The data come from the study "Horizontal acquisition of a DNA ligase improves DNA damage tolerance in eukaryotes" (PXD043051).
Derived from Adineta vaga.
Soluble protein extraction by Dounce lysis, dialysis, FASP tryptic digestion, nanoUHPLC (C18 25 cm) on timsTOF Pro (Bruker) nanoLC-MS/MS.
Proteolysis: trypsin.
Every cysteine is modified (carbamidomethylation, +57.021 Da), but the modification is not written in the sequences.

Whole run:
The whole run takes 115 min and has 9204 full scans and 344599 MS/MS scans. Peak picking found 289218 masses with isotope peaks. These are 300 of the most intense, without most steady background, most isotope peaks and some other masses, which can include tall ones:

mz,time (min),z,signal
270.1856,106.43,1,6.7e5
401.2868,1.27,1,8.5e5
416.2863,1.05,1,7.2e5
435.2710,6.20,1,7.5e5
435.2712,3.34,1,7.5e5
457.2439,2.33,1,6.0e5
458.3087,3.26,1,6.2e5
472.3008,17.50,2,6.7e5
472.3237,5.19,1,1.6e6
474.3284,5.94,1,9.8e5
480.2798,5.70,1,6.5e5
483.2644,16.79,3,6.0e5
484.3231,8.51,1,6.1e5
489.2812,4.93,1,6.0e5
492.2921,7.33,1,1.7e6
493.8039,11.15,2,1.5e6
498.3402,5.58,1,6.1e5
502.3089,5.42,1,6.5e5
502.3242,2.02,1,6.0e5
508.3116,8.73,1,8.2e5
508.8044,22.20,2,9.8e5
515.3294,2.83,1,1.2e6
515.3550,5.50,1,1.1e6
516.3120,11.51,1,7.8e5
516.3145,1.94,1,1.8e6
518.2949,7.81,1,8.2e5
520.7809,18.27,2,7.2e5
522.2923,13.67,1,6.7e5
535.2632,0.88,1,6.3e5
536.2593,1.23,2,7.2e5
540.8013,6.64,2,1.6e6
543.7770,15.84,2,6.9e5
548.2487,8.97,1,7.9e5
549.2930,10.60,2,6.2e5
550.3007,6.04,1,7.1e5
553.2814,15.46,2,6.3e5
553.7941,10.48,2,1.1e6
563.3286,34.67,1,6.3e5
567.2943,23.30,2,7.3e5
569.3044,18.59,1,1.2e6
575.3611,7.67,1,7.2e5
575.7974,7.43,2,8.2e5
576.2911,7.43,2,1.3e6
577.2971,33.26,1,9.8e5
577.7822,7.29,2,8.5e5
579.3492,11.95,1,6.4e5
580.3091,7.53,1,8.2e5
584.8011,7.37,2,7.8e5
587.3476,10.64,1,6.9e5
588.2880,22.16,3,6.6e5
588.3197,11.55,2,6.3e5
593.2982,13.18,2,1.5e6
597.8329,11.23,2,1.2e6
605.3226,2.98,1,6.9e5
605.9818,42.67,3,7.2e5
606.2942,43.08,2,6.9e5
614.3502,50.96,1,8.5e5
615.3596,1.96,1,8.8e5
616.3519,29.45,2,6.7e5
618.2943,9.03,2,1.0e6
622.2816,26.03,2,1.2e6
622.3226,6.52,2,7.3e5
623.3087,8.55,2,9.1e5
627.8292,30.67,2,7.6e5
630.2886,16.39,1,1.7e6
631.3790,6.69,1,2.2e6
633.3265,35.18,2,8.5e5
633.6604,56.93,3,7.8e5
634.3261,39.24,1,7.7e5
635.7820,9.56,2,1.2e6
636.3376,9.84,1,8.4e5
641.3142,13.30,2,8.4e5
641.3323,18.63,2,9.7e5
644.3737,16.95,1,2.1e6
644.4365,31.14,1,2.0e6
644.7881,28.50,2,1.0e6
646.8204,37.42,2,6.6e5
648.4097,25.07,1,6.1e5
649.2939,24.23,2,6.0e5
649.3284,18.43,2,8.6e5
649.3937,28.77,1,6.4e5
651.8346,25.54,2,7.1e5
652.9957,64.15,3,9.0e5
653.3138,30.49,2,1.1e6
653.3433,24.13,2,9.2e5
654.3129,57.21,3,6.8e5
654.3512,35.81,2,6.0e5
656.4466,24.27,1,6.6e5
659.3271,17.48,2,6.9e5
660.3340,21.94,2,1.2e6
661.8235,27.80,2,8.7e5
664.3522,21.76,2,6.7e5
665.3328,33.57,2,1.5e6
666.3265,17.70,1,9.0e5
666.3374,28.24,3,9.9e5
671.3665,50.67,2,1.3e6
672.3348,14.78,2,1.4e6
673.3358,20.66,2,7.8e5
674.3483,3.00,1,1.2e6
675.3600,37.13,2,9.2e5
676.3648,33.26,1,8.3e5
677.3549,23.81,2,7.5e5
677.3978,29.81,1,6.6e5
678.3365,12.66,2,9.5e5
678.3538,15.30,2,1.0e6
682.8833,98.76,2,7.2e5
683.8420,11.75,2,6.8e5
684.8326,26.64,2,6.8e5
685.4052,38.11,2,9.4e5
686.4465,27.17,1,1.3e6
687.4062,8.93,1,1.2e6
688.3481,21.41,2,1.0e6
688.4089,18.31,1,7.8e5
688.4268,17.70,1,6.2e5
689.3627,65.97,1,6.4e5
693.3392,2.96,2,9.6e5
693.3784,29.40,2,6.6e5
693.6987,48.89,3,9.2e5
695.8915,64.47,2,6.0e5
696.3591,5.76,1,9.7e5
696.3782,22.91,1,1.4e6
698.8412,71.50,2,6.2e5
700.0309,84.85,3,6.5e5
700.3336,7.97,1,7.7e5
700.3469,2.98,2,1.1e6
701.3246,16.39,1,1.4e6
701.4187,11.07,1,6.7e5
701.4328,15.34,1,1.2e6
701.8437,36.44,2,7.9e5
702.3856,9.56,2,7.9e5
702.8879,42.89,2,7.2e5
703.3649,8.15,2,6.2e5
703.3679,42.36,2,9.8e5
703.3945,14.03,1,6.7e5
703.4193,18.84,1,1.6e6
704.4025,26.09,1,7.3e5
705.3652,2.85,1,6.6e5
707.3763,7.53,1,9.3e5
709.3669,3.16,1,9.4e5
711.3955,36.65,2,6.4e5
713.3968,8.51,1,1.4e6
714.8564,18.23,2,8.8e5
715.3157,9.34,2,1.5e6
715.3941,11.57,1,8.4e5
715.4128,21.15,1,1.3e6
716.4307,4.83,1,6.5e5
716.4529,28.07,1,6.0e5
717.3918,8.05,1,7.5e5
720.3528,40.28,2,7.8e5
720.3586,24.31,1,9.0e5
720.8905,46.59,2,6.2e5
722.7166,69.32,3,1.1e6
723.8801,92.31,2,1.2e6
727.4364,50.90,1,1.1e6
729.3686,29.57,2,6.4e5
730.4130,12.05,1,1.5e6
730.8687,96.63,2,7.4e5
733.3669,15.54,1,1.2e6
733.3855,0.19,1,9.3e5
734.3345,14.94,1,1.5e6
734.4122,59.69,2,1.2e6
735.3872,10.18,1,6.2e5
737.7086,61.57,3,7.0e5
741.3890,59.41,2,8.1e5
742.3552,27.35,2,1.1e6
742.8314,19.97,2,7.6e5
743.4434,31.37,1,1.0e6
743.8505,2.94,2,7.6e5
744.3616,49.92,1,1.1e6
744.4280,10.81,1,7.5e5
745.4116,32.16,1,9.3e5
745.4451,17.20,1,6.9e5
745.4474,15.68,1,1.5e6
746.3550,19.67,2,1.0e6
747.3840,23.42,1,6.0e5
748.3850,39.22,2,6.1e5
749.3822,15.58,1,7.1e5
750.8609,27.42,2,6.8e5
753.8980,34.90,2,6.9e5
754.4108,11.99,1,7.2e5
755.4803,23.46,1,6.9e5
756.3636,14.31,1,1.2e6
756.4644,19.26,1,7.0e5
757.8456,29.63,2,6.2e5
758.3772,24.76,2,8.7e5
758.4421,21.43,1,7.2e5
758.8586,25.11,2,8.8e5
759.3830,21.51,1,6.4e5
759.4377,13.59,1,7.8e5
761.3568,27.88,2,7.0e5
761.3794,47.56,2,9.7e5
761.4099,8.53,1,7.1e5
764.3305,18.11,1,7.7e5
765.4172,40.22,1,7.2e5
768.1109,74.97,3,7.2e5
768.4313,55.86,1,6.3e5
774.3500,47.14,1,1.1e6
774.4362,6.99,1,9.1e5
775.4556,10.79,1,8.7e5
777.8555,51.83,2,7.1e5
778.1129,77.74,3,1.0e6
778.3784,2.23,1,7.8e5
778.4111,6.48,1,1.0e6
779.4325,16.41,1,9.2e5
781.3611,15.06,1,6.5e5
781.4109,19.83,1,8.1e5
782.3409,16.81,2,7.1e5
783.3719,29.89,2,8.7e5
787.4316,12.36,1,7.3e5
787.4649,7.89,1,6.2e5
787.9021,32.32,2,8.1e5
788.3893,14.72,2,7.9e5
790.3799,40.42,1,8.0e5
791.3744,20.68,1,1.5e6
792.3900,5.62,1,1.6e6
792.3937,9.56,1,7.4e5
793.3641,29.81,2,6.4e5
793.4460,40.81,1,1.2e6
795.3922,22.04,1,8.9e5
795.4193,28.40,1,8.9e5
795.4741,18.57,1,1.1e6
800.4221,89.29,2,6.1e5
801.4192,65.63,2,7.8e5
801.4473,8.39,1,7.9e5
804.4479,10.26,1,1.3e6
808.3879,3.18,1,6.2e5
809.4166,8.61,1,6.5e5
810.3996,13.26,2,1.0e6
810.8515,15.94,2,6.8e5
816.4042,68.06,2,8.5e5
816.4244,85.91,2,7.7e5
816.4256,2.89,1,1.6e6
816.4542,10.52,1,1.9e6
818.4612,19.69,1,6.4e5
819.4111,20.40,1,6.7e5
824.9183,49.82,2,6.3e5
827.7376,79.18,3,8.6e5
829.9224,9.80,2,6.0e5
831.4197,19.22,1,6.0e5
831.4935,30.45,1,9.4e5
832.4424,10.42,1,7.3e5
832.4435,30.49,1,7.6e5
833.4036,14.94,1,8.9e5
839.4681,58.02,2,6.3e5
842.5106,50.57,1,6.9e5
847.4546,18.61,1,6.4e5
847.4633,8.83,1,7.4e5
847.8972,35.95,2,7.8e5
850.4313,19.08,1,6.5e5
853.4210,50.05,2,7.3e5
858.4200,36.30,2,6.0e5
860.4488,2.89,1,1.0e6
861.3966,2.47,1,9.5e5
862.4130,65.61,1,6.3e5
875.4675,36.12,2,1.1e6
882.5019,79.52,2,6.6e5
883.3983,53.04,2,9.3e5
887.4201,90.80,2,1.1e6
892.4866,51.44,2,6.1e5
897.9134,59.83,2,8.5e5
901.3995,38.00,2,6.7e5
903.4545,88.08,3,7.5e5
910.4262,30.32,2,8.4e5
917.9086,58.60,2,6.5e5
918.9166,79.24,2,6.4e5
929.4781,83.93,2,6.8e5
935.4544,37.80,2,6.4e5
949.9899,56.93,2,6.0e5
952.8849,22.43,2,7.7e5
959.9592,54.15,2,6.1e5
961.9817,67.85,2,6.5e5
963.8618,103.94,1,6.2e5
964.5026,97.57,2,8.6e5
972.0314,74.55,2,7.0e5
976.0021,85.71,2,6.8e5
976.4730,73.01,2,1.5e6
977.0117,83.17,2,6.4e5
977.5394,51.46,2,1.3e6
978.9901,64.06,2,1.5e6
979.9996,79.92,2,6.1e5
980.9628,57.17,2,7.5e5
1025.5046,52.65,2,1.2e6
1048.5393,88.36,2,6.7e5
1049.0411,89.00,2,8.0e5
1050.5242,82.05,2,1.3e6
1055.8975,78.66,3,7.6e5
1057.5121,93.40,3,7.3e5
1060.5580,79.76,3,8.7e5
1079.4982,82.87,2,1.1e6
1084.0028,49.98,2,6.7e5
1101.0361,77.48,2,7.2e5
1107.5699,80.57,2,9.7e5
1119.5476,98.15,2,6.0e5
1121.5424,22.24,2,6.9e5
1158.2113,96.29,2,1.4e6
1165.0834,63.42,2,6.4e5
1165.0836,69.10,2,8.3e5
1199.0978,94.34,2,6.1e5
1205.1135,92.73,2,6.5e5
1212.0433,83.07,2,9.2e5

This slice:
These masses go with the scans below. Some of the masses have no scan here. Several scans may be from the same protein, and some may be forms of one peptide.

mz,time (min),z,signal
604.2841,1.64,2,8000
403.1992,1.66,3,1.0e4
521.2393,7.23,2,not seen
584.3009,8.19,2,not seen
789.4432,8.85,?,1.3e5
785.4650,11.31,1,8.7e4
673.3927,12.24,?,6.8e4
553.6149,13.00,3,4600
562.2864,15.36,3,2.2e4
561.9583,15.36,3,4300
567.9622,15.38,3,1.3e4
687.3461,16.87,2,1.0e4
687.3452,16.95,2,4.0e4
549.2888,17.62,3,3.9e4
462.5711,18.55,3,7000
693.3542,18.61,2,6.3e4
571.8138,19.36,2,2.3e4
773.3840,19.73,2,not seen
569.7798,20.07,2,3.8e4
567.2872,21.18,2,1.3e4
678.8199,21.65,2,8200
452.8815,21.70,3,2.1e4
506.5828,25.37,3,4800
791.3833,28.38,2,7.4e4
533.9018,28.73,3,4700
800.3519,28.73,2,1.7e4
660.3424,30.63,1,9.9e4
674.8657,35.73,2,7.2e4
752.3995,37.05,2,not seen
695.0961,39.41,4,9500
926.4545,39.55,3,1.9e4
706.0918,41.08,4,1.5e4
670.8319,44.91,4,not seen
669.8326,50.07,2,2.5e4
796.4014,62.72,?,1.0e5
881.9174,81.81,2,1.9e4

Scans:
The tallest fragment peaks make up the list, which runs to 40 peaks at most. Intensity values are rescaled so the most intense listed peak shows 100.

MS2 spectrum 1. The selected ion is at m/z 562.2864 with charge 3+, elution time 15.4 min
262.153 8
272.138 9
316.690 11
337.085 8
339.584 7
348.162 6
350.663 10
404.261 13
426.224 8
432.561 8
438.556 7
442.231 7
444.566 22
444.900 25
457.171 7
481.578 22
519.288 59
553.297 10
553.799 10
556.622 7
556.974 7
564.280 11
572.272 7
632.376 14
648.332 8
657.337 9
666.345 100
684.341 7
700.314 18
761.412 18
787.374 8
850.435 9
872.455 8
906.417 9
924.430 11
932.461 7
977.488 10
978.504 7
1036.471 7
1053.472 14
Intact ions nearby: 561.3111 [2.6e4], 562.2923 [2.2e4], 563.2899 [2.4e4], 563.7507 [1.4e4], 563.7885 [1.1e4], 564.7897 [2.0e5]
Ion assignments: y(3) +TKR 404.26; y(4) +D 519.29; y(5) +I 632.38; y(5)²⁺ 316.69; y(6) +E 761.41; y(8) +SE 977.49; y(9)²⁺ +K 553.30; y(11)²⁺ +PE 666.35; y(11)³⁺ 444.57; b(8) 924.43; b(9) +E 1053.47; y(7)-H2O 872.46; y(11)-H2O²⁺ 657.34; b(8)-H2O 906.42; PEKS internal 442.23; PEKSEE internal 700.31; y(11)³⁺ 13C 444.90; y(9)²⁺ 13C 553.80
Top candidate: [Gln->pyro-Glu]-QLEPEKSEEIDTKR (0.99)

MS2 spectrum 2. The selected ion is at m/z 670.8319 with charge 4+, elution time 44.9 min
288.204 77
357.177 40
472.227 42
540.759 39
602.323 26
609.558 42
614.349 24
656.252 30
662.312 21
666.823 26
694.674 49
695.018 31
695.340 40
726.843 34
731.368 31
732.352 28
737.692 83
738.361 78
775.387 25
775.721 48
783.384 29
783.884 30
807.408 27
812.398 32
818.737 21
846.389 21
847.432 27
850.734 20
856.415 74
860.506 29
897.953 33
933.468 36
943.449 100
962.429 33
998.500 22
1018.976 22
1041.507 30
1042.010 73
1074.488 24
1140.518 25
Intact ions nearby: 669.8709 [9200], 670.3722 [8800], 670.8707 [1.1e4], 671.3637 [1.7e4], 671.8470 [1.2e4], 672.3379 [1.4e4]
Ion assignments: y(2) +IR 288.20; y(5) +AQD 602.32; y(6) +E 731.37; y(7) +D 846.39; y(8) +P 943.45; y(8)²⁺ 472.23; y(9)²⁺ +H 540.76; y(11)²⁺ +KD 662.31; y(12)²⁺ +E 726.84; y(13)²⁺ +L 783.38; y(14)²⁺ +K 847.43; y(15)²⁺ +T 897.95; y(16)²⁺ +A 933.47; y(18)²⁺ +SE 1041.51; y(18)³⁺ 694.67; y(19)³⁺ +E 737.69; y(20)³⁺ +L 775.39; y(22)³⁺ +DQ 856.42; b(3) +LDQ 357.18; PDEAQD internal 656.25; y(20)³⁺ 13C 775.72; y(13)²⁺ 13C 783.88
Top candidate: LDQLESEATKLEKDHPDEAQDIR (0.99)

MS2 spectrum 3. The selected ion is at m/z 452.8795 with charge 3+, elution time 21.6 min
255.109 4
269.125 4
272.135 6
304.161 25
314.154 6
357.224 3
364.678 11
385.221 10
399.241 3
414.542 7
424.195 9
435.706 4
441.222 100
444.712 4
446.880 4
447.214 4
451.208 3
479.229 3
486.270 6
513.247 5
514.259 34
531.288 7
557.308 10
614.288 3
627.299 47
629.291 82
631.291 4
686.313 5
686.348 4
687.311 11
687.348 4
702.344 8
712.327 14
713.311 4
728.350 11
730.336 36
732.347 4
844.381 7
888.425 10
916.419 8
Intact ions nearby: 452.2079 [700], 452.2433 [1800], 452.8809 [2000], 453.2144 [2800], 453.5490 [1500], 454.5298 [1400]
Ion assignments: y(2) +ER 304.16; y(3) +H 441.22; y(4) +W 627.30; y(4)²⁺ 314.15; y(5) +T 728.35; y(5)²⁺ 364.68; y(9)³⁺ 414.54; b(2) +DR 272.14; b(3) +L 385.22; b(4) +E 514.26; b(5) +D 629.29; b(6) +T 730.34; b(7) +W 916.42; y(3)-NH3 424.20; b(2)-NH3 255.11; b(6)-H2O 712.33; b(6)-NH3 713.31; a(3) 357.22; a(4) 486.27; a(6) 702.34; a(7) 888.43; p-H2O³⁺ 446.88; p-H2O³⁺ 13C 447.21
Top candidate: DRLEDTWHER (0.99)

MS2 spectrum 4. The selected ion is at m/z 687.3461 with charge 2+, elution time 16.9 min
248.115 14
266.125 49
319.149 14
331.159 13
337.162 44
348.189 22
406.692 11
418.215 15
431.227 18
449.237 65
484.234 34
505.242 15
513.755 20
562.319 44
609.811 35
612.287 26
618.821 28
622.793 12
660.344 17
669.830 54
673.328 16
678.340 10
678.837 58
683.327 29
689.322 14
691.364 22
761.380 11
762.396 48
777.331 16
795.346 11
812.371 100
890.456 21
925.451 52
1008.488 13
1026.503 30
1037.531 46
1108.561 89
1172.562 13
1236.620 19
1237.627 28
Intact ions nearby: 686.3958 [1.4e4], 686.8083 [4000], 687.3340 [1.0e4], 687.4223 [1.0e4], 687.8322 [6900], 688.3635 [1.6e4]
Ion assignments: y(3) +SNK 348.19; y(4) +T 449.24; y(5) +I 562.32; y(6) +E 691.36; y(7) +A 762.40; y(8) +Q 890.46; y(9) +F 1037.53; y(10) +A 1108.56; y(11) +Q 1236.62; y(11)²⁺ 618.82; b(2) +HQ 266.13; b(3) +A 337.16; b(4) +F 484.23; b(5) +Q 612.29; b(6) +A 683.33; b(7) +E 812.37; b(7)²⁺ 406.69; b(8) +I 925.45; b(9) +T 1026.50; b(9)²⁺ 513.76; y(3)-NH3 331.16; y(4)-H2O 431.23; y(11)-H2O²⁺ 609.81; b(2)-H2O 248.12; b(3)-H2O 319.15; b(7)-NH3 795.35; b(9)-H2O 1008.49; b(9)-NH3²⁺ 505.24; p-H2O²⁺ 678.34; p-NH3²⁺ 678.84; y(11) 13C 1237.63
Top candidate: HQAFQAEITSNK (0.99)

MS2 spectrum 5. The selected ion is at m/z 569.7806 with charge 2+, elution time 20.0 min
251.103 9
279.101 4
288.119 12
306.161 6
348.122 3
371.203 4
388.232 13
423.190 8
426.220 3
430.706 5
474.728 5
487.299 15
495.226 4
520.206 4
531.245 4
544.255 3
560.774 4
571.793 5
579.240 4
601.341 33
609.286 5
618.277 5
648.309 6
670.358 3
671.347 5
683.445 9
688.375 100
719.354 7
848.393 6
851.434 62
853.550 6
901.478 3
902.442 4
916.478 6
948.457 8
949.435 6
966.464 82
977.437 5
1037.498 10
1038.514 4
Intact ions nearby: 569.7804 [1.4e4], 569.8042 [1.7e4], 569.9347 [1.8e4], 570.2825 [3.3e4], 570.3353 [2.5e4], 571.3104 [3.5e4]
Ion assignments: y(3) +NVR 388.23; y(4) +V 487.30; y(5) +N 601.34; y(6) +S 688.38; y(7) +Y 851.43; y(7)²⁺ 426.22; y(8) +D 966.46; y(9) +A 1037.50; b(3) +TAD 288.12; y(3)-NH3 371.20; y(6)-H2O 670.36; y(6)-NH3 671.35; y(8)-H2O 948.46; y(8)-NH3 949.44; y(8)-H2O²⁺ 474.73; b(5)-H2O 520.21; p-H2O²⁺ 560.77; YS internal 251.10
Top candidate: TADYSNVNVR (0.99)

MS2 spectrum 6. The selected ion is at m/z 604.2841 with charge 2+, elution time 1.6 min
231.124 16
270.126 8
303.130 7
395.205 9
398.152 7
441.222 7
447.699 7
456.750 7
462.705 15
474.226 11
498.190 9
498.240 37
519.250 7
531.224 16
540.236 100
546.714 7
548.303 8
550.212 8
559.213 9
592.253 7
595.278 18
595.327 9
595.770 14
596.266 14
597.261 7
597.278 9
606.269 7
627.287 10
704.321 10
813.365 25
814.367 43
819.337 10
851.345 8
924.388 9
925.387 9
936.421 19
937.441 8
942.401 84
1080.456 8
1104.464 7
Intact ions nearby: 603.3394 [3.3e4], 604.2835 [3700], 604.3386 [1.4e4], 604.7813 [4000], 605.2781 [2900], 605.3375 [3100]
Ion assignments: y(3) +HER 441.22; y(4) +G 498.24; y(5) +E 627.29; y(6) +W 813.37; y(7) +E 942.40; y(8)²⁺ +H 540.24; b(3) +KHE 395.21; y(7)-H2O 924.39; y(7)-NH3 925.39; y(7)-H2O²⁺ 462.71; p-H2O²⁺ 595.28; p-NH3²⁺ 595.77
Top candidate: KHEWEGHER (0.99)

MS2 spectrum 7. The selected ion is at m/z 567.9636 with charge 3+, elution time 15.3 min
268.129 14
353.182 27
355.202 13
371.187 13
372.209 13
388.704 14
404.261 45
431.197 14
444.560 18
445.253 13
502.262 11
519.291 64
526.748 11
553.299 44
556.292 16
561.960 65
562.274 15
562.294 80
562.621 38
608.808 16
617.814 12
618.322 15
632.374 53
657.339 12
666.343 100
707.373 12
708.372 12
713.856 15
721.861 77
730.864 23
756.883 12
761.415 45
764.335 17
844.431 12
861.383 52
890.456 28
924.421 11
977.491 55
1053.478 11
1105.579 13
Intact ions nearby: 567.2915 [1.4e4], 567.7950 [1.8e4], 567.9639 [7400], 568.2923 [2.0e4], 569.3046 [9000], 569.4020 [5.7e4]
Compared with scan 1, this peptide measures about 17.03 Da heavier. Recurring here: that scan's y(3), y(4), y(5), y(6), y(8), y(9)²⁺ and y(11)²⁺.
Ion assignments: y(3) +TKR 404.26; y(4) +D 519.29; y(5) +I 632.37; y(6) +E 761.42; y(7) +E 890.46; y(8) +S 977.49; y(9) +K 1105.58; y(9)²⁺ 553.30; y(10)²⁺ +E 617.81; y(11)²⁺ +P 666.34; y(12)²⁺ +E 730.86; b(3) +QLE 371.19; y(4)-NH3 502.26; y(6)-H2O²⁺ 372.21; y(10)-H2O²⁺ 608.81; y(11)-H2O²⁺ 657.34; y(12)-H2O²⁺ 721.86; b(3)-H2O 353.18; b(6)-H2O 707.37; b(8)-NH3 924.42; b(9)-NH3 1053.48; b(9)-H2O²⁺ 526.75; p-H2O³⁺ 561.96; p-H2O³⁺ 13C 562.29
Top candidate: QLEPEKSEEIDTKR (0.99)

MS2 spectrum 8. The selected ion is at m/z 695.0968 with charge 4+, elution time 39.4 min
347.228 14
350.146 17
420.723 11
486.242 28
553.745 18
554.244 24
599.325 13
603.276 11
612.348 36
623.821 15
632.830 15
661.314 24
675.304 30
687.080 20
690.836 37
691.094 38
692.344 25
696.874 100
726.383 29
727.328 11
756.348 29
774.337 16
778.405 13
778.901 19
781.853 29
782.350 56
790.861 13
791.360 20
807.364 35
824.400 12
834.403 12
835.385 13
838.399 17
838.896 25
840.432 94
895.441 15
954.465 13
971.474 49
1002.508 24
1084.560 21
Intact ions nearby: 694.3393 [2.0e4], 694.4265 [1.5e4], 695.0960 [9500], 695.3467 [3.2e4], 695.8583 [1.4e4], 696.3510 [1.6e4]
Ion assignments: y(3) +SLK 347.23; y(5) +HQ 612.35; y(6) +N 726.38; y(7) +N 840.43; y(7)²⁺ 420.72; y(8) +M 971.47; y(8)²⁺ 486.24; y(9) +L 1084.56; y(10)²⁺ +L 599.33; y(14)²⁺ 778.41; y(18)²⁺ 1002.51; b(15)²⁺ 790.86; y(8)-NH3 954.47; b(7)-H2O 756.35; b(10)-NH3²⁺ 553.75; b(11)-NH3²⁺ 603.28; b(13)-NH3²⁺ 675.30; b(15)-H2O²⁺ 781.85; b(15)-NH3²⁺ 782.35; b(16)-H2O²⁺ 838.40; b(16)-NH3²⁺ 838.90; b(17)-NH3²⁺ 895.44; p-NH3⁴⁺ 690.84; PHD internal 350.15; b(10)-NH3²⁺ 13C 554.24; y(14)²⁺ 13C 778.90; b(15)²⁺ 13C 791.36
Top candidate: QMNNSAKPHDVSGVDLLMNNHQSLK (0.90)

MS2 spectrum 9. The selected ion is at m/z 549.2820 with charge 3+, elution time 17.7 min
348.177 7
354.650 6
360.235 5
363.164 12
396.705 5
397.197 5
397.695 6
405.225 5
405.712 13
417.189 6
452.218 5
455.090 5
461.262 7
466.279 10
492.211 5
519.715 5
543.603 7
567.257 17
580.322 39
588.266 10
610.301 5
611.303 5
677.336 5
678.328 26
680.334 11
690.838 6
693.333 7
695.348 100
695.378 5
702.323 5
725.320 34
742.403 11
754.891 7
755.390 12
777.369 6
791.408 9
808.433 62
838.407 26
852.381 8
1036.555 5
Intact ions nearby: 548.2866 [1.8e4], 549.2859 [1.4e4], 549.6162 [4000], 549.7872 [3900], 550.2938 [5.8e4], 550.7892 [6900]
Ion assignments: y(3) +YRK 466.28; y(4) +N 580.32; y(5) +D 695.35; y(5)²⁺ 348.18; y(6) +L 808.43; y(7)²⁺ +L 461.26; y(8) +D 1036.56; y(11)²⁺ +DTQ 690.84; y(12)²⁺ +K 754.89; b(5) 610.30; b(6) +D 725.32; b(6)²⁺ 363.16; b(7) +L 838.41; y(5)-H2O 677.34; y(5)-NH3 678.33; y(6)-NH3 791.41; b(6)-NH3²⁺ 354.65; p-NH3³⁺ 543.60; y(12)²⁺ 13C 755.39
Top candidate: HKDTQDLLDNYRK (0.99)

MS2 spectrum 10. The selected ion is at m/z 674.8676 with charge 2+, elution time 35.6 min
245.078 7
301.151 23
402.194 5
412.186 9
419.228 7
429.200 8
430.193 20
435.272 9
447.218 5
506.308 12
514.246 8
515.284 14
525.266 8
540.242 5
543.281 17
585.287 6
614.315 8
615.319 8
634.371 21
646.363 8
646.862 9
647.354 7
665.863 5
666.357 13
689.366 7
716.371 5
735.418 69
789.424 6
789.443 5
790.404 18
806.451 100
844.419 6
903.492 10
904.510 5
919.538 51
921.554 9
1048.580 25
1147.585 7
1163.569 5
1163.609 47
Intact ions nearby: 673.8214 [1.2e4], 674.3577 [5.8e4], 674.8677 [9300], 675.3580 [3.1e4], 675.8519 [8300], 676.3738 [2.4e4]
Ion assignments: y(3) +FIR 435.27; y(4) +A 506.31; y(5) +Q 634.37; y(6) +T 735.42; y(7) +A 806.45; y(8) +L 919.54; y(9) +E 1048.58; y(10) +D 1163.61; y(11)²⁺ +K 646.36; b(3) +GKD 301.15; b(4) +E 430.19; b(5) +L 543.28; b(6) +A 614.32; y(7)-NH3 789.42; b(4)-H2O 412.19; b(5)-H2O 525.27; a(5) 515.28; p-H2O²⁺ 665.86; p-NH3²⁺ 666.36; DE internal 245.08; DELA internal 429.20; y(11)²⁺ 13C 646.86
Top candidate: GKDELATQAFIR (0.99)

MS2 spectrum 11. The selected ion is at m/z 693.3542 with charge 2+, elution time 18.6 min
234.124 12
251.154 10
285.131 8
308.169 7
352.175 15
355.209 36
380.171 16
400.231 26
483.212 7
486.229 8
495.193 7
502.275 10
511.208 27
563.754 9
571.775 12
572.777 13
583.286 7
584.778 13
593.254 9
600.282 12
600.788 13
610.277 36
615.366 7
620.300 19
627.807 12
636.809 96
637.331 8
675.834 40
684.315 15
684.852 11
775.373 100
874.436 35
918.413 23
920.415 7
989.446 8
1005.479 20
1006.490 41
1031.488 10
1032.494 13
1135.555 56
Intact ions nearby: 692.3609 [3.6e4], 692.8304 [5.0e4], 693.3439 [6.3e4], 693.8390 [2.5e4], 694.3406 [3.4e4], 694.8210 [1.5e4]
Ion assignments: y(3) +HAK 355.21; y(4) +F 502.28; y(5) +L 615.37; y(10) 1135.56; y(11)²⁺ +H 636.81; b(2) +LH 251.15; b(3) +G 308.17; b(9) 1031.49; b(10)²⁺ +H 584.78; b(11)²⁺ +A 620.30; y(11)-H2O²⁺ 627.81; p-NH3²⁺ 684.85
Top candidate: LHGGNEYLFHAK (0.99)
Apparently also in the isolation window: NAGHMVPYDQPR [z=2] - b(4) 380.17; y(3) 400.23; b(5) 511.21; b(6) 610.28; y(6) 775.37; y(7) 874.44; y(8) 1005.48

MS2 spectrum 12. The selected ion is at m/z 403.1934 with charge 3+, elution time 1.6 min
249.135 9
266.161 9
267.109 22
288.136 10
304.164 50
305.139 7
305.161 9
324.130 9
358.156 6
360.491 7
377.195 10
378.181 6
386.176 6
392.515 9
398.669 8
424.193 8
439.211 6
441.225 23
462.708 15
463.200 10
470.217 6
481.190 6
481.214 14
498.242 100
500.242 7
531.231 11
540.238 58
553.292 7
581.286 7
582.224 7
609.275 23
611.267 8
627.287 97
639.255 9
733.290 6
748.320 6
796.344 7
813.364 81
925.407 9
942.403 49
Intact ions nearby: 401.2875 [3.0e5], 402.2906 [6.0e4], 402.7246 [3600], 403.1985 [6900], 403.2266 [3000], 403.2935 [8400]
The same neutral mass as scan 6, in a different charge state and at about the same time. The peaks in common include that scan's y(3), y(4), y(5), y(6), y(7) and y(8)²⁺.
Ion assignments: y(2) +ER 304.16; y(3) +H 441.23; y(4) +G 498.24; y(5) +E 627.29; y(6) +W 813.36; y(7) +E 942.40; y(8)²⁺ +H 540.24; b(2) +KH 266.16; b(4) +EW 581.29; y(3)-NH3 424.19; y(4)-NH3 481.21; y(5)-H2O 609.28; y(5)-H2O²⁺ 305.14; y(6)-NH3 796.34; y(6)-NH3²⁺ 398.67; y(7)-H2O²⁺ 462.71; y(7)-NH3²⁺ 463.20; y(8)-H2O²⁺ 531.23; b(2)-NH3 249.14; b(3)-H2O 377.20; b(3)-NH3 378.18; a(4) 553.29; HE internal 267.11; EGH internal 324.13
Top candidate: KHEWEGHER (0.99)

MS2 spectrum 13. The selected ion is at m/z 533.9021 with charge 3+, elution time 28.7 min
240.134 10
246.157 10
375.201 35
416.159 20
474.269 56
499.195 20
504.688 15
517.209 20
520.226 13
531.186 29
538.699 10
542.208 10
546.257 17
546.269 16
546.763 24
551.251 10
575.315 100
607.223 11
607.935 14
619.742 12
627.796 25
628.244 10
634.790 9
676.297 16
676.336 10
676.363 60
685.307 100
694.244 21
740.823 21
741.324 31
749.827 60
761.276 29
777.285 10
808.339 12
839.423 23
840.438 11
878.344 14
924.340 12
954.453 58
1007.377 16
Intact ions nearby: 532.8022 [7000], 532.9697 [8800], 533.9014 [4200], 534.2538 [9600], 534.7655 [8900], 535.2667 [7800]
Ion assignments: y(2) +AR 246.16; y(3) +E 375.20; y(6) +STI 676.36; y(7) +Y 839.42; y(8) +D 954.45; y(9)²⁺ +H 546.26; y(10)²⁺ +Y 627.80; y(11)²⁺ +D 685.31; y(12)²⁺ +E 749.83; b(6) 761.28; b(7) +Y 924.34; y(11)-H2O²⁺ 676.30; y(12)-H2O²⁺ 740.82; y(12)-NH3²⁺ 741.32; b(5)-H2O 628.24; DYH internal 416.16; DYHD internal 531.19
Top candidate: TEDYHDYSTIEAR (0.90); alternatively TEDYHDYTSIEAR (0.10)
Two adjacent residues could be the other way round.

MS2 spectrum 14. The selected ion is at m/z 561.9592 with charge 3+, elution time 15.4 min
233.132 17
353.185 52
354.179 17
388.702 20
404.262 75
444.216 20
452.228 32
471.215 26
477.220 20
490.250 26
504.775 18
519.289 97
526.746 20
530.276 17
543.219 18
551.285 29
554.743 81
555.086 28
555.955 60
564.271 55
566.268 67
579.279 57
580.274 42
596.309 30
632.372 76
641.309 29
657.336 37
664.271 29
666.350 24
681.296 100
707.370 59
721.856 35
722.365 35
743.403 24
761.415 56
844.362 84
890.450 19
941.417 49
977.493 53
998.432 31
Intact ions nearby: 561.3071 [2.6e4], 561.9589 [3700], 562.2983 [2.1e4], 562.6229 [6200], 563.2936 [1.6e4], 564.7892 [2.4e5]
Relative to scan 7, this peptide measures about 18.01 Da lighter. Shared peaks include scan 7's y(3), y(4), y(5), y(6), y(7) and y(8). Shifted by that mass, divided by the ion's charge: that scan's y(11)²⁺ to 657.34, y(12)²⁺ to 721.86.
Ion assignments: y(3) +TKR 404.26; y(4) +D 519.29; y(5) +I 632.37; y(6) +E 761.42; y(7) +E 890.45; y(8) +S 977.49; y(11)²⁺ +PE[Dehydrated]K 657.34; y(12)²⁺ +E 721.86; b(5) 579.28; b(6) +K 707.37; b(9)²⁺ +SEE 526.75; y(6)-H2O 743.40; b(3)-H2O 353.19; b(7)-H2O²⁺ 388.70; a(5) 551.29; p-H2O³⁺ 555.96; y(12)²⁺ 13C 722.37
Top candidate: QLEPE[Dehydrated]KSEEIDTKR (0.65); alternatively QLE[Dehydrated]PEKSEEIDTKR (0.20)
Positional isomers that this scan does not fully resolve.

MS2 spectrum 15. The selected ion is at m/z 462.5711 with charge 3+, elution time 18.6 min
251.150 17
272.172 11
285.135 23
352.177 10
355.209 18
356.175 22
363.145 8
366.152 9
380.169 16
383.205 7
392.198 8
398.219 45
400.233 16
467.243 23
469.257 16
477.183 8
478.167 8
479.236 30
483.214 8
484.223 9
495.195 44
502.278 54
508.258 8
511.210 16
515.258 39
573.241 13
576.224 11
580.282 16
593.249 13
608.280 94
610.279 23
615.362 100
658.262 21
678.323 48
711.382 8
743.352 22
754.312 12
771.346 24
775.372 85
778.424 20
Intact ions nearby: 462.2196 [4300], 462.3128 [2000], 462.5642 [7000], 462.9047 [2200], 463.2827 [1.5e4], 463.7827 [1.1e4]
Same neutral mass as scan 11, at another charge and at about the same time. Shared peaks include scan 11's b(2), y(3), y(4) and y(5).
Ion assignments: y(3) +HAK 355.21; y(4) +F 502.28; y(5) +L 615.36; y(6) +Y 778.42; b(2) +LH 251.15; b(5) +GGN 479.24; b(6) +E 608.28; b(7) +Y 771.35; b(7)-NH3 754.31; a(6) 580.28; a(7) 743.35; FHA internal 356.18; HGGN internal 366.15; LFH internal 398.22; LFHA internal 469.26
Top candidate: LHGGNEYLFHAK (0.99)

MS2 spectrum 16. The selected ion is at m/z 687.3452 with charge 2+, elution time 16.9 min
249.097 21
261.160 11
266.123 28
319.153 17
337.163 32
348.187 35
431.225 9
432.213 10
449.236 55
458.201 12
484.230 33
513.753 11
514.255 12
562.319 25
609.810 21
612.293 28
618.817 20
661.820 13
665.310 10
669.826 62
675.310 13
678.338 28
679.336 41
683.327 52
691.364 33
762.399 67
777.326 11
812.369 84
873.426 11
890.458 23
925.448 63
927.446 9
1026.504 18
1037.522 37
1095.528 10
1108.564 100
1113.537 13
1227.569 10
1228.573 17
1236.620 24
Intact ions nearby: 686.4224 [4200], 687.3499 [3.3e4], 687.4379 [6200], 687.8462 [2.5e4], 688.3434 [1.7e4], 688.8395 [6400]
Same precursor as scan 4 and at about the same time. Shared peaks include scan 4's y(5), y(6), y(7), y(8), y(9), y(10), y(11) and y(11)²⁺.
Ion assignments: y(2) +NK 261.16; y(3) +S 348.19; y(4) +T 449.24; y(5) +I 562.32; y(6) +E 691.36; y(7) +A 762.40; y(8) +Q 890.46; y(9) +F 1037.52; y(10) +A 1108.56; y(11) +Q 1236.62; y(11)²⁺ 618.82; b(2) +HQ 266.12; b(3) +A 337.16; b(4) +F 484.23; b(5) +Q 612.29; b(6) +A 683.33; b(7) +E 812.37; b(8) +I 925.45; b(9) +T 1026.50; b(9)²⁺ 513.75; b(10) +S 1113.54; b(11) +N 1227.57; y(4)-H2O 431.23; y(4)-NH3 432.21; y(8)-NH3 873.43; y(11)-H2O²⁺ 609.81; b(2)-NH3 249.10; b(3)-H2O 319.15; b(6)-H2O 665.31; b(10)-H2O 1095.53; p-H2O²⁺ 678.34; b(9)²⁺ 13C 514.26
Top candidate: HQAFQAEITSNK (0.99)

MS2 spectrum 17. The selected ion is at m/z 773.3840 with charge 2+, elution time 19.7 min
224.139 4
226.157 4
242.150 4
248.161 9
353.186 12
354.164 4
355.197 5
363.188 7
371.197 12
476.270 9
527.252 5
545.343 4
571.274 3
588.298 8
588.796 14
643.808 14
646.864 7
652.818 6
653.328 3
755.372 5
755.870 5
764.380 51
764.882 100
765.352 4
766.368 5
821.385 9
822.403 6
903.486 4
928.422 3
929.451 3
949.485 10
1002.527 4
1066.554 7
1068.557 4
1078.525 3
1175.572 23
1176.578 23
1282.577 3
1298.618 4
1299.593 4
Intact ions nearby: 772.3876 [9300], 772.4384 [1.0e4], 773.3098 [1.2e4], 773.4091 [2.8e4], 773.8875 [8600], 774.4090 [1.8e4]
Compared with scan 7, this peptide measures about 156.12 Da lighter. The peaks in common include scan 7's b(3). Moved by the same mass, divided by the ion's charge: that scan's y(5) to 476.27 (y(4) here), y(8) to 821.39 (y(7) here), y(9) to 949.49 (y(8) here), y(11)²⁺ to 588.30 (y(10)²⁺ here), y(12)²⁺ to 652.82 (y(11)²⁺ here).
Ion assignments: y(2) +TK 248.16; y(3) +D 363.19; y(4) +I 476.27; y(7) +SEE 821.39; y(8) +K 949.49; y(9) +E 1078.53; y(10) +P 1175.57; y(10)²⁺ 588.30; y(11)²⁺ +E 652.82; b(2) +QL 242.15; b(3) +E 371.20; b(11) 1298.62; y(11)-H2O²⁺ 643.81; b(2)-H2O 224.14; b(3)-H2O 353.19; b(3)-NH3 354.16; p-H2O²⁺ 764.38; p-NH3²⁺ 764.88; PEK internal 355.20; PEKSE internal 571.27; y(10) 13C 1176.58
Top candidate: QLEPEKSEEIDTK (0.99)

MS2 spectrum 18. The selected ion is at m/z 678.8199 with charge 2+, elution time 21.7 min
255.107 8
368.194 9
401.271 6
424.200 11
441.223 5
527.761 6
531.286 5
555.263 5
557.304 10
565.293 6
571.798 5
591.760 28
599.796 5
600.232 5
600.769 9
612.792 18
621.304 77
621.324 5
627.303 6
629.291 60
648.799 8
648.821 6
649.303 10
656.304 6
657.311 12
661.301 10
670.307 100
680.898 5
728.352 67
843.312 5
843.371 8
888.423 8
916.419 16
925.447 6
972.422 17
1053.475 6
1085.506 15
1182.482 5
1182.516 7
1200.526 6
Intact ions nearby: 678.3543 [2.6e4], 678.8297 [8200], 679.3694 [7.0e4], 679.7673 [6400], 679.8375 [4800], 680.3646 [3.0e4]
Same neutral mass as scan 3, in a different charge state and at about the same time. Shared peaks include scan 3's b(5), b(7), y(3), y(4) and y(5).
Ion assignments: y(3) +HER 441.22; y(4) +W 627.30; y(5) +T 728.35; y(6) +D 843.37; y(7) +E 972.42; y(8) +L 1085.51; y(9)²⁺ +R 621.30; b(5) 629.29; b(7) +TW 916.42; b(8) +H 1053.48; b(9) +E 1182.52; b(9)²⁺ 591.76; y(3)-NH3 424.20; y(9)-NH3²⁺ 612.79; b(2)-NH3 255.11; b(3)-NH3 368.19; a(7) 888.42; p-NH3²⁺ 670.31
Top candidate: DRLEDTWHER (0.99)

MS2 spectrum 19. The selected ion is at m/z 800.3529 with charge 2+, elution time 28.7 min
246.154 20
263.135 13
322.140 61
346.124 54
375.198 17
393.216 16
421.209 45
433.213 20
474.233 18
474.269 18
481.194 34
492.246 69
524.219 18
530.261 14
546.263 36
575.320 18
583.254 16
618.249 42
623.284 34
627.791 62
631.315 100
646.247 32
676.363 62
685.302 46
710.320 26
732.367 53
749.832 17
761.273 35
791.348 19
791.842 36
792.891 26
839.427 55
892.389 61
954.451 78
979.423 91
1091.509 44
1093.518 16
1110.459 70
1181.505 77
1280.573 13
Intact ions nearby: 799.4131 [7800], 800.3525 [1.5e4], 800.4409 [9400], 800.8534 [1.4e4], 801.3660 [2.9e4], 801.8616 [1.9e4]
Same neutral mass as scan 13, at another charge and at about the same time. Recurring here: scan 13's y(3), y(6), y(7), y(8), y(9)²⁺, y(10)²⁺, y(11)²⁺ and y(12)²⁺.
Ion assignments: y(2) +AR 246.15; y(3) +E 375.20; y(6) +STI 676.36; y(7) +Y 839.43; y(8) +D 954.45; y(9) +H 1091.51; y(9)²⁺ 546.26; y(10)²⁺ +Y 627.79; y(11)²⁺ +D 685.30; y(12)²⁺ +E 749.83; b(3) +TED 346.12; b(5) +YH 646.25; b(6) +D 761.27; a(5) 618.25; p-H2O²⁺ 791.35; p-NH3²⁺ 791.84
Top candidate: TEDYHDYSTIEAR (0.99)

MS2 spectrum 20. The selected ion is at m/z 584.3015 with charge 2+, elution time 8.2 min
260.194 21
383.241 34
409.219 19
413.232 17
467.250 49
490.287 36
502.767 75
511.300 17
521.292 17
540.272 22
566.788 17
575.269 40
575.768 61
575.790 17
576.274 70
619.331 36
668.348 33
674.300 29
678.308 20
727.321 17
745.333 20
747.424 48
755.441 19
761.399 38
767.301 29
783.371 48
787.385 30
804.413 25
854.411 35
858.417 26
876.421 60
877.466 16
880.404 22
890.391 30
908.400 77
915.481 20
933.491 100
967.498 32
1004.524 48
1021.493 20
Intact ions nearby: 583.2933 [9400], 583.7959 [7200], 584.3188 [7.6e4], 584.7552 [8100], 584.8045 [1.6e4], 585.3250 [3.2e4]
Ion assignments: y(2) +IK 260.19; y(4) +TE 490.29; y(5) +E 619.33; y(6) +K 747.42; y(8) +GE 933.49; y(8)²⁺ 467.25; y(9) +A 1004.52; y(9)²⁺ 502.77; b(6) 678.31; b(8) +TE 908.40; b(9) +I 1021.49; y(8)-H2O 915.48; b(8)-H2O 890.39; a(8) 880.40; p-NH3²⁺ 575.79
Top candidate: YAGEKETEIK (0.99)

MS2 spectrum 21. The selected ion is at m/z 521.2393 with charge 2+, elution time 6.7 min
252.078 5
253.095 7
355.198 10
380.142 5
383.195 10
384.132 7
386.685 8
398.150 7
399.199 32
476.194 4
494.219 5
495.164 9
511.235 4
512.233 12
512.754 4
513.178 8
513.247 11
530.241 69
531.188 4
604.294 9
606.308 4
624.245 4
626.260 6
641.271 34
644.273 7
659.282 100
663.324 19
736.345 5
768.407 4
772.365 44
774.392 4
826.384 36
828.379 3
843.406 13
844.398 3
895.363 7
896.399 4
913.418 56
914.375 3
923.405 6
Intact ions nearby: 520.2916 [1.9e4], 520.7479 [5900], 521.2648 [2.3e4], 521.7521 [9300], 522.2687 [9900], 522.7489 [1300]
Ion assignments: y(3) +HDK 399.20; y(4) +M 530.24; y(5) +E 659.28; y(6) +L 772.37; y(6)²⁺ 386.69; y(7) +A 843.41; b(4) 383.20; b(5) +E 512.23; b(8) +MHD 895.36; y(5)-H2O 641.27; y(7)-NH3 826.38; y(8)-NH3 913.42; b(5)-H2O 494.22; b(6)-NH3 626.26; a(4) 355.20; HD internal 253.10; EMH-H2O internal 380.14; MHD internal 384.13; EMH internal 398.15; LEMH internal 511.24; EMHD internal 513.18
Top candidate: [Gln->pyro-Glu]-QSALEMHDK (0.99)

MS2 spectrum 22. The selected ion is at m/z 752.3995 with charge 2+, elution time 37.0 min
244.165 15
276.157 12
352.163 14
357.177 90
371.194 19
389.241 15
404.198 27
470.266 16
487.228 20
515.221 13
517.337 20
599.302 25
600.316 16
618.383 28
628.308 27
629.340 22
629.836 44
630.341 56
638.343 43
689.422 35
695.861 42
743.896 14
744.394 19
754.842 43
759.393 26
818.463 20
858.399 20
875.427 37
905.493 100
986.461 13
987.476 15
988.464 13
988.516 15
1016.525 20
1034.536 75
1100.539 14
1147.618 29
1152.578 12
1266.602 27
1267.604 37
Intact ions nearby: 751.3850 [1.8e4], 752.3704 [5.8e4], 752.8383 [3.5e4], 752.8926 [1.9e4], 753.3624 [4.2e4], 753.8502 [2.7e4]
Ion assignments: y(2) +EK 276.16; y(3) +L 389.24; y(4) +K 517.34; y(5) +T 618.38; y(6) +A 689.42; y(7) +E 818.46; y(8) +S 905.49; y(9) +E 1034.54; y(10) +L 1147.62; y(11)²⁺ +Q 638.34; y(12)²⁺ +D 695.86; b(3) +LDQ 357.18; b(4) +L 470.27; b(5) +E 599.30; b(9) 987.48; y(9)-H2O 1016.53; y(11)-H2O²⁺ 629.34; y(11)-NH3²⁺ 629.84; p-NH3²⁺ 743.90; QLE internal 371.19; y(11)-NH3²⁺ 13C 630.34; p-NH3²⁺ 13C 744.39
Top candidate: LDQLESEATKLEK (0.99)
Apparently also in the isolation window: HVDYITEQICPK [z=2] - y(2) 244.17; b(3) 352.16; y(3) 404.20; b(5) 628.31; b(7) 858.40; y(7) 875.43; b(8) 986.46; y(8) 988.52; y(10) 1266.60

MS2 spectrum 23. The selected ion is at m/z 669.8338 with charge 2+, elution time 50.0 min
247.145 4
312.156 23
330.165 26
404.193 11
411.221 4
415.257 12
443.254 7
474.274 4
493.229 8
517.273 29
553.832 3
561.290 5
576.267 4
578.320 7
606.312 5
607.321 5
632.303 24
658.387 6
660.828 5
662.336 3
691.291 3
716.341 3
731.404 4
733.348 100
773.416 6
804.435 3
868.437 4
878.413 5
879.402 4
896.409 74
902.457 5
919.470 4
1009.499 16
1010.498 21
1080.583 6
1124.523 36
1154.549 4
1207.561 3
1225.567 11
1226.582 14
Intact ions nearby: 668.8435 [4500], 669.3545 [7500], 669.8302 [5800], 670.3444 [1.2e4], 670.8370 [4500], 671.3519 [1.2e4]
Ion assignments: y(4) 404.19; y(5) +L 517.27; y(6) +D 632.30; y(7) +T 733.35; y(8) +Y 896.41; y(9) +L 1009.50; y(10) +D 1124.52; y(11) +T 1225.57; b(3) +ITD 330.17; b(4) +L 443.25; b(5) +Y 606.31; y(8)-H2O 878.41; y(11)-H2O 1207.56; b(3)-H2O 312.16; a(4) 415.26; a(5) 578.32; p-H2O²⁺ 660.83; TDLY internal 493.23
Top candidate: ITDLYTDLGDGR (0.99)

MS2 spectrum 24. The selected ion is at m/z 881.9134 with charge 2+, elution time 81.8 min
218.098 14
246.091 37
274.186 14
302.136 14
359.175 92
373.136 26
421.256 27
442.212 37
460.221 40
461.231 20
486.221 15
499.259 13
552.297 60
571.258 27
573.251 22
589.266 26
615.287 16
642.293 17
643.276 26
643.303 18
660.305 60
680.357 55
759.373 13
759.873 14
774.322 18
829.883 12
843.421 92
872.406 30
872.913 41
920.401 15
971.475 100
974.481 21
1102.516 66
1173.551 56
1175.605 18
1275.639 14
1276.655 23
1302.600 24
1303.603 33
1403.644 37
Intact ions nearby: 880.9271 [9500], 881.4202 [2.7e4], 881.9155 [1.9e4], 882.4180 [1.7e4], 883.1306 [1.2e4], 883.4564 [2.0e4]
Ion assignments: y(2) +VR 274.19; y(3) +F 421.26; y(6) +FQM[Oxidation] 843.42; y(7) +Q 971.48; y(8) +M 1102.52; y(9) +A 1173.55; y(10) +E 1302.60; y(11) +T 1403.64; b(2) +NM 246.09; b(3) +L 359.18; b(4) +T 460.22; b(5) +E 589.27; b(6) +A 660.31; b(4)-H2O 442.21; b(5)-H2O 571.26; b(6)-H2O 642.29; b(6)-NH3 643.28; b(7)-NH3 774.32; a(2) 218.10; p-H2O²⁺ 872.41; TEA internal 302.14; p-H2O²⁺ 13C 872.91; y(10) 13C 1303.60
Top candidate: NMLTEAMQFQM[Oxidation]FVR selected as M+1 (0.98)

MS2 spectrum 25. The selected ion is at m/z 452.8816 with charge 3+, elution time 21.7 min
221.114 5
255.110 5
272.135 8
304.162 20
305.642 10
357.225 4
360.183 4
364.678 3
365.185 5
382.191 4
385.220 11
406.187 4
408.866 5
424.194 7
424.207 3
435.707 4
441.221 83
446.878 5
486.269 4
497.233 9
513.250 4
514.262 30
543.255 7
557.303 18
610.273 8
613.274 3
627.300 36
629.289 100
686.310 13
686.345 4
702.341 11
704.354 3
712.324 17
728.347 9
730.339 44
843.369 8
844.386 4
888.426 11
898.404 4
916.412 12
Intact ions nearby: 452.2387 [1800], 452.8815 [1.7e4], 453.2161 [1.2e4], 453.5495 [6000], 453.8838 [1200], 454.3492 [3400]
Same neutral mass as scan 18, in a different charge state and at about the same time. The peaks in common include scan 18's b(5), b(7), y(3), y(4), y(5) and y(6).
Ion assignments: y(2) +ER 304.16; y(3) +H 441.22; y(3)²⁺ 221.11; y(4) +W 627.30; y(5) +T 728.35; y(5)²⁺ 364.68; y(6) +D 843.37; y(8)²⁺ +LE 543.26; b(2) +DR 272.14; b(3) +L 385.22; b(4) +E 514.26; b(5) +D 629.29; b(6) +T 730.34; b(7) +W 916.41; y(3)-NH3 424.19; y(4)-NH3 610.27; y(4)-NH3²⁺ 305.64; b(2)-NH3 255.11; b(4)-NH3 497.23; b(6)-H2O 712.32; b(7)-H2O 898.40; a(3) 357.23; a(4) 486.27; a(6) 702.34; a(7) 888.43; p-H2O³⁺ 446.88
Top candidate: DRLEDTWHER (0.99)

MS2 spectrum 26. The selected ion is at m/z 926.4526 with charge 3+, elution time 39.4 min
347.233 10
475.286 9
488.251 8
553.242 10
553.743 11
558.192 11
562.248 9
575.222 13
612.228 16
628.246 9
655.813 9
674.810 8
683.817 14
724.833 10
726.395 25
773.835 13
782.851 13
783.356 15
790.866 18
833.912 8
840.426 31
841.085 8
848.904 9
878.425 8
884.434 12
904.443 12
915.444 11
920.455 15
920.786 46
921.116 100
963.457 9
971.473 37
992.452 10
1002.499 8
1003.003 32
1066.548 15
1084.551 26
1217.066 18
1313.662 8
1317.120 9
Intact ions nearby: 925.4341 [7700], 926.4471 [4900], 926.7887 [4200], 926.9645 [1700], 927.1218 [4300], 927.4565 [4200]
The same neutral mass as scan 8, at another charge and at about the same time. Recurring here: scan 8's b(15)²⁺, y(3), y(6), y(7), y(8), y(9) and y(18)²⁺.
Ion assignments: y(3) +SLK 347.23; y(4) +Q 475.29; y(6) +NH 726.40; y(7) +N 840.43; y(8) +M 971.47; y(9) +L 1084.55; y(18)²⁺ 1002.50; y(19)²⁺ +K 1066.55; b(5) 575.22; b(10)²⁺ 562.25; b(13)²⁺ +VSG 683.82; b(15)²⁺ +VD 790.87; b(5)-NH3 558.19; b(6)-H2O 628.25; b(10)-H2O²⁺ 553.24; b(10)-NH3²⁺ 553.74; b(13)-H2O²⁺ 674.81; b(14)-NH3²⁺ 724.83; p-H2O³⁺ 920.46; p-NH3³⁺ 920.79; p-NH3³⁺ 13C 921.12
Top candidate: QMNNSAKPHDVSGVDLLMNNHQSLK (0.99)

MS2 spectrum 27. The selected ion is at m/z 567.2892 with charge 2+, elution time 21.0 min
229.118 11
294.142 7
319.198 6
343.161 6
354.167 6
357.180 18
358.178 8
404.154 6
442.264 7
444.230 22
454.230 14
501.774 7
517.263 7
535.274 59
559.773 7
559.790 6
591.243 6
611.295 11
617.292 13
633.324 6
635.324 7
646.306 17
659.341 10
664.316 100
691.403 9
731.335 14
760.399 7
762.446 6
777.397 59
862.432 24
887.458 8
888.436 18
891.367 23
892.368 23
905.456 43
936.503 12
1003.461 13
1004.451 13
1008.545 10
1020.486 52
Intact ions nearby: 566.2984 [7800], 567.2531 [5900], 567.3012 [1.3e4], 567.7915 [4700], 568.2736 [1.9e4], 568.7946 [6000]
Relative to scan 22, the neutral mass is about 370.22 Da lighter. Recurring here: that scan's b(3). Moved by the same mass: that scan's y(6) to 319.20 (y(3) here), y(8) to 535.27 (y(5) here), y(9) to 664.32 (y(6) here), y(10) to 777.40 (y(7) here).
Ion assignments: y(3) +ATK 319.20; y(5) +SE 535.27; y(6) +E 664.32; y(7) +L 777.40; y(8) +Q 905.46; y(9) +D 1020.49; b(2) +LD 229.12; b(3) +Q 357.18; y(5)-H2O 517.26; y(6)-H2O 646.31; y(8)-NH3 888.44; y(8)-H2O²⁺ 444.23; y(9)-NH3 1003.46
Top candidate: LDQLESEATK (0.99)

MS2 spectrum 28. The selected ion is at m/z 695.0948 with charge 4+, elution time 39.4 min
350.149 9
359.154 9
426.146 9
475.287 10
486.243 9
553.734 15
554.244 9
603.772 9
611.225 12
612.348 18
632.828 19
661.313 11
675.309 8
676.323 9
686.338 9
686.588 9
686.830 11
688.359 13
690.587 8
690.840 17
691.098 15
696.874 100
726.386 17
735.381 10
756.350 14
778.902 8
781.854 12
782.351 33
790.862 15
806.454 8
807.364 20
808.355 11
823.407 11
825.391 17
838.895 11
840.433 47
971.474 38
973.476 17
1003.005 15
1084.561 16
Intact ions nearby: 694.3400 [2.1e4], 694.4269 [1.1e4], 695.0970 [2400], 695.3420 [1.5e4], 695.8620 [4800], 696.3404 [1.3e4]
The same precursor as scan 8 and at about the same time. The peaks in common include scan 8's b(15)²⁺, y(5), y(6), y(7), y(8), y(8)²⁺ and y(9).
Ion assignments: y(4) 475.29; y(5) +H 612.35; y(6) +N 726.39; y(7) +N 840.43; y(8) +M 971.47; y(8)²⁺ 486.24; y(9) +L 1084.56; b(15)²⁺ 790.86; y(7)-NH3 823.41; b(7)-H2O 756.35; b(10)-NH3²⁺ 553.73; b(15)-H2O²⁺ 781.85; b(15)-NH3²⁺ 782.35; b(16)-NH3²⁺ 838.90; p-H2O⁴⁺ 690.59; p-NH3⁴⁺ 690.84; PHD internal 350.15; DVSG internal 359.15
Top candidate: QMNNSAKPHDVSGVDLLMNNHQSLK (0.90)

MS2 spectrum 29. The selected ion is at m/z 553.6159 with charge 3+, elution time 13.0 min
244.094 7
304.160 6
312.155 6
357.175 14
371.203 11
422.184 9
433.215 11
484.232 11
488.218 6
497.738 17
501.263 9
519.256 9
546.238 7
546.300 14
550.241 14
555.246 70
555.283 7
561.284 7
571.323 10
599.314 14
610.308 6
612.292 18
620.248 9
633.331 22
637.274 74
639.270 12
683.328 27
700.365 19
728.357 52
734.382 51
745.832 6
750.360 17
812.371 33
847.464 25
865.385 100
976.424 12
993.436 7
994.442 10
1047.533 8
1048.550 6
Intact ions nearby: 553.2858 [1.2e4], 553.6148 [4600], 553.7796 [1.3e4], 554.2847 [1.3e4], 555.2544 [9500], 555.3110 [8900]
Relative to scan 4, the neutral mass is about 285.15 Da heavier. The peaks in common include that scan's b(4), b(5), b(6) and b(7). Moved by the same mass: scan 4's y(3) to 633.33 (y(5) here), y(4) to 734.38 (y(6) here), y(5) to 847.46 (y(7) here).
Ion assignments: y(2) +ER 304.16; y(4) +NK 546.30; y(5) +S 633.33; y(6) +T 734.38; y(7) +I 847.46; b(4) 484.23; b(5) +Q 612.29; b(6) +A 683.33; b(7) +E 812.37
Top candidate: HQAFQAEITSNKER (0.99)

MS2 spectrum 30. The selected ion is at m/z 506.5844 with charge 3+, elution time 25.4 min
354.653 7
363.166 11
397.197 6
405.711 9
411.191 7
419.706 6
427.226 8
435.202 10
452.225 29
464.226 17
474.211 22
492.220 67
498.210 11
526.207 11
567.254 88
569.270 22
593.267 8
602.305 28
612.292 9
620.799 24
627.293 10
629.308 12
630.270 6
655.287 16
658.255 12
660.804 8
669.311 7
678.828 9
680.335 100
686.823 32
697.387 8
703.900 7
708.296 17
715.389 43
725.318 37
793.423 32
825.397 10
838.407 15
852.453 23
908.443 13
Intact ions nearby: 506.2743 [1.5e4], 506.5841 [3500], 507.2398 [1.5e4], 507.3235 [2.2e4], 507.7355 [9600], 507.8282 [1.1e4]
Ion assignments: y(3) +NYR 452.23; y(4) +D 567.25; y(5) +L 680.34; y(6) +L 793.42; y(7) +D 908.44; y(9)²⁺ +TQ 569.27; b(6) 725.32; b(6)²⁺ 363.17; b(7) +L 838.41; b(7)²⁺ 419.71; y(3)-NH3 435.20; b(4)-H2O 464.23; b(5)-NH3 593.27; b(6)-NH3 708.30; b(6)-NH3²⁺ 354.65; b(7)-NH3²⁺ 411.19
Top candidate: HKDTQDLLDNYR (0.50); alternatively HKDTQDILDNYR (0.50)
These differ only by I and L, which have the same mass.

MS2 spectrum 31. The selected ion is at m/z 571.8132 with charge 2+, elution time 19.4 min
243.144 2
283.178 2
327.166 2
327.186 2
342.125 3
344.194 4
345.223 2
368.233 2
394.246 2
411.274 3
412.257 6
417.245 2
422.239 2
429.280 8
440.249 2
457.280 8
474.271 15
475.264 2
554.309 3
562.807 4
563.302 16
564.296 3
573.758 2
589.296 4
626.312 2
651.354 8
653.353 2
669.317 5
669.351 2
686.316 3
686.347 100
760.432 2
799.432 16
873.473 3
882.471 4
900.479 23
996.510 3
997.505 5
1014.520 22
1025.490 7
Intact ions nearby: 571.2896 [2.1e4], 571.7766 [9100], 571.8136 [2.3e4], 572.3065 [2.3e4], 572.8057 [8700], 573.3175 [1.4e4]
Ion assignments: y(3) +IGR 345.22; y(4) +E 474.27; y(5) +D 589.30; y(6) +P 686.35; y(7) +I 799.43; y(8) +T 900.48; y(9) +N 1014.52; b(2) +KN 243.14; b(3) +T 344.19; b(4) +I 457.28; b(6) +PD 669.35; y(6)-NH3 669.32; y(8)-H2O 882.47; y(9)-H2O 996.51; y(9)-NH3 997.51; b(3)-NH3 327.17; b(4)-NH3 440.25; b(6)-H2O 651.35; a(4) 429.28; p-H2O²⁺ 562.81; p-NH3²⁺ 563.30
Top candidate: KNTIPDEIGR (0.99)

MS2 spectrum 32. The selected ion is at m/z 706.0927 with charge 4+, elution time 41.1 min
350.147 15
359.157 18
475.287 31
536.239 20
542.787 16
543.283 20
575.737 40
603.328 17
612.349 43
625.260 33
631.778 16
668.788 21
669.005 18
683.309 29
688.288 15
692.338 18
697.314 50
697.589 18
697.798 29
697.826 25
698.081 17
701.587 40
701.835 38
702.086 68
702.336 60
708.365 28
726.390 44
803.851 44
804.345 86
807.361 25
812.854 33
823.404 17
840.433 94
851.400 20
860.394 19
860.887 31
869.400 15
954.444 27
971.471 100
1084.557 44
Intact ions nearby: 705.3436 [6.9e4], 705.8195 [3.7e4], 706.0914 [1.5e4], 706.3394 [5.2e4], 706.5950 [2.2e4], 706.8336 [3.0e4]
Ion assignments: y(4) 475.29; y(5) +H 612.35; y(6) +N 726.39; y(7) +N 840.43; y(8) +M 971.47; y(9) +L 1084.56; y(9)²⁺ 542.79; b(15)²⁺ 812.85; b(16)²⁺ +L 869.40; y(7)-NH3 823.40; y(8)-NH3 954.44; b(8)-CH4SO 851.40; b(10)-NH3²⁺ 575.74; b(11)-NH3²⁺ 625.26; b(12)-NH3²⁺ 668.79; b(15)-H2O²⁺ 803.85; b(15)-NH3²⁺ 804.35; b(16)-H2O²⁺ 860.39; b(16)-NH3²⁺ 860.89; p-H2O⁴⁺ 701.59; p-NH3⁴⁺ 701.84; PHD internal 350.15; DVSG internal 359.16; p-NH3⁴⁺ 13C 702.09; p-NH3⁴⁺ 13C2 702.34
Top candidate: [Formyl]-QM[Oxidation]NNSAKPHDVSGVDLLMNNHQSLK (0.15); alternatively QM[Oxidation]NNSAKPHDVS[Formyl]GVDLLMNNHQSLK (0.10); alternatively QM[Oxidation]NNS[Formyl]AKPHDVSGVDLLMNNHQSLK (0.10)
Positional isomers that this scan does not fully resolve.

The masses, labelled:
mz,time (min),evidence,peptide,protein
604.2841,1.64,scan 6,KHEWEGHER,a variant or close relative of Spectrin beta chain (A0A814U5V8)
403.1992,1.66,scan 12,KHEWEGHER,a variant or close relative of Spectrin beta chain (A0A814U5V8)
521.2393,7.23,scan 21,[Gln->pyro-Glu]-QSALEMHDK,a variant or close relative of Spectrin beta chain (A0A814U5V8)
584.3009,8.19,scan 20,YAGEKETEIK,a variant or close relative of Spectrin beta chain (A0A814U5V8)
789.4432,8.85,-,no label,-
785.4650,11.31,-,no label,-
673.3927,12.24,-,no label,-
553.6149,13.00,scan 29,HQAFQAEITSNKER,a variant or close relative of Spectrin beta chain (A0A814U5V8)
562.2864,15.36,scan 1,[Gln->pyro-Glu]-QLEPEKSEEIDTKR,a variant or close relative of Spectrin beta chain (A0A814U5V8)
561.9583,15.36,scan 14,QLEPE[Dehydrated]KSEEIDTKR (site uncertain),a variant or close relative of Spectrin beta chain (A0A814U5V8)
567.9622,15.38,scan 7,QLEPEKSEEIDTKR,a variant or close relative of Spectrin beta chain (A0A814U5V8)
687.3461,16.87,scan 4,HQAFQAEITSNK,a variant or close relative of Spectrin beta chain (A0A814U5V8)
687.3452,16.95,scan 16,HQAFQAEITSNK,a variant or close relative of Spectrin beta chain (A0A814U5V8)
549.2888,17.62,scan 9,HKDTQDLLDNYRK,a variant or close relative of Spectrin beta chain (A0A814U5V8)
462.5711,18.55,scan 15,LHGGNEYLFHAK,a variant or close relative of Spectrin beta chain (A0A814U5V8)
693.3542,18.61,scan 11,LHGGNEYLFHAK,a variant or close relative of Spectrin beta chain (A0A814U5V8)
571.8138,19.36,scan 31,KNTIPDEIGR,a variant or close relative of Spectrin beta chain (A0A814U5V8)
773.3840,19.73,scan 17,QLEPEKSEEIDTK,a variant or close relative of Spectrin beta chain (A0A814U5V8)
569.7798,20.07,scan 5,TADYSNVNVR,a variant or close relative of Spectrin beta chain (A0A814U5V8)
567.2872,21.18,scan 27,LDQLESEATK,a variant or close relative of Spectrin beta chain (A0A814U5V8)
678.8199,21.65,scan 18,DRLEDTWHER,a variant or close relative of Spectrin beta chain (A0A814U5V8)
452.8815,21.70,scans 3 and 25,DRLEDTWHER,a variant or close relative of Spectrin beta chain (A0A814U5V8)
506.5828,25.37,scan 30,HKDTQDLLDNYR (I or L uncertain),a variant or close relative of Spectrin beta chain (A0A814U5V8)
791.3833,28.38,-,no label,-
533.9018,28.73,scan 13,TEDYHDYSTIEAR,a variant or close relative of Spectrin beta chain (A0A814U5V8)
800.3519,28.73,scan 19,TEDYHDYSTIEAR,a variant or close relative of Spectrin beta chain (A0A814U5V8)
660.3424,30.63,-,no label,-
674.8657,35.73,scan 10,GKDELATQAFIR,a variant or close relative of Spectrin beta chain (A0A814U5V8)
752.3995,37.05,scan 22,LDQLESEATKLEK,a variant or close relative of Spectrin beta chain (A0A814U5V8)
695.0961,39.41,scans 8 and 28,QMNNSAKPHDVSGVDLLMNNHQSLK,a variant or close relative of Spectrin beta chain (A0A814U5V8)
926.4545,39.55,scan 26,QMNNSAKPHDVSGVDLLMNNHQSLK,a variant or close relative of Spectrin beta chain (A0A814U5V8)
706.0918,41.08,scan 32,[Formyl]-QM[Oxidation]NNSAKPHDVSGVDLLMNNHQSLK (only a guess),"a variant or close relative of Spectrin beta chain (A0A814U5V8), if the peptide is right"
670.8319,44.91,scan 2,LDQLESEATKLEKDHPDEAQDIR,a variant or close relative of Spectrin beta chain (A0A814U5V8)
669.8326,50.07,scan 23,ITDLYTDLGDGR,a variant or close relative of Spectrin beta chain (A0A814U5V8)
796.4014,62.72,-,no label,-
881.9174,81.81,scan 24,NMLTEAMQFQM[Oxidation]FVR selected as M+1,a variant or close relative of Spectrin beta chain (A0A814U5V8)

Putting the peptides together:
- Scans 1, 2, 3, 4, 5, 6, 7, 8, 9, 10, 11, 12, 13, 14, 15, 16, 17, 18, 19, 20, 21, 22, 23, 24, 25, 26, 27, 28, 29, 30 and 31: 21 peptides of Spectrin beta chain (EDS130_LOCUS23648, A0A814U5V8, Adineta ricciae) or of its close relatives. Scan 32 may belong here too.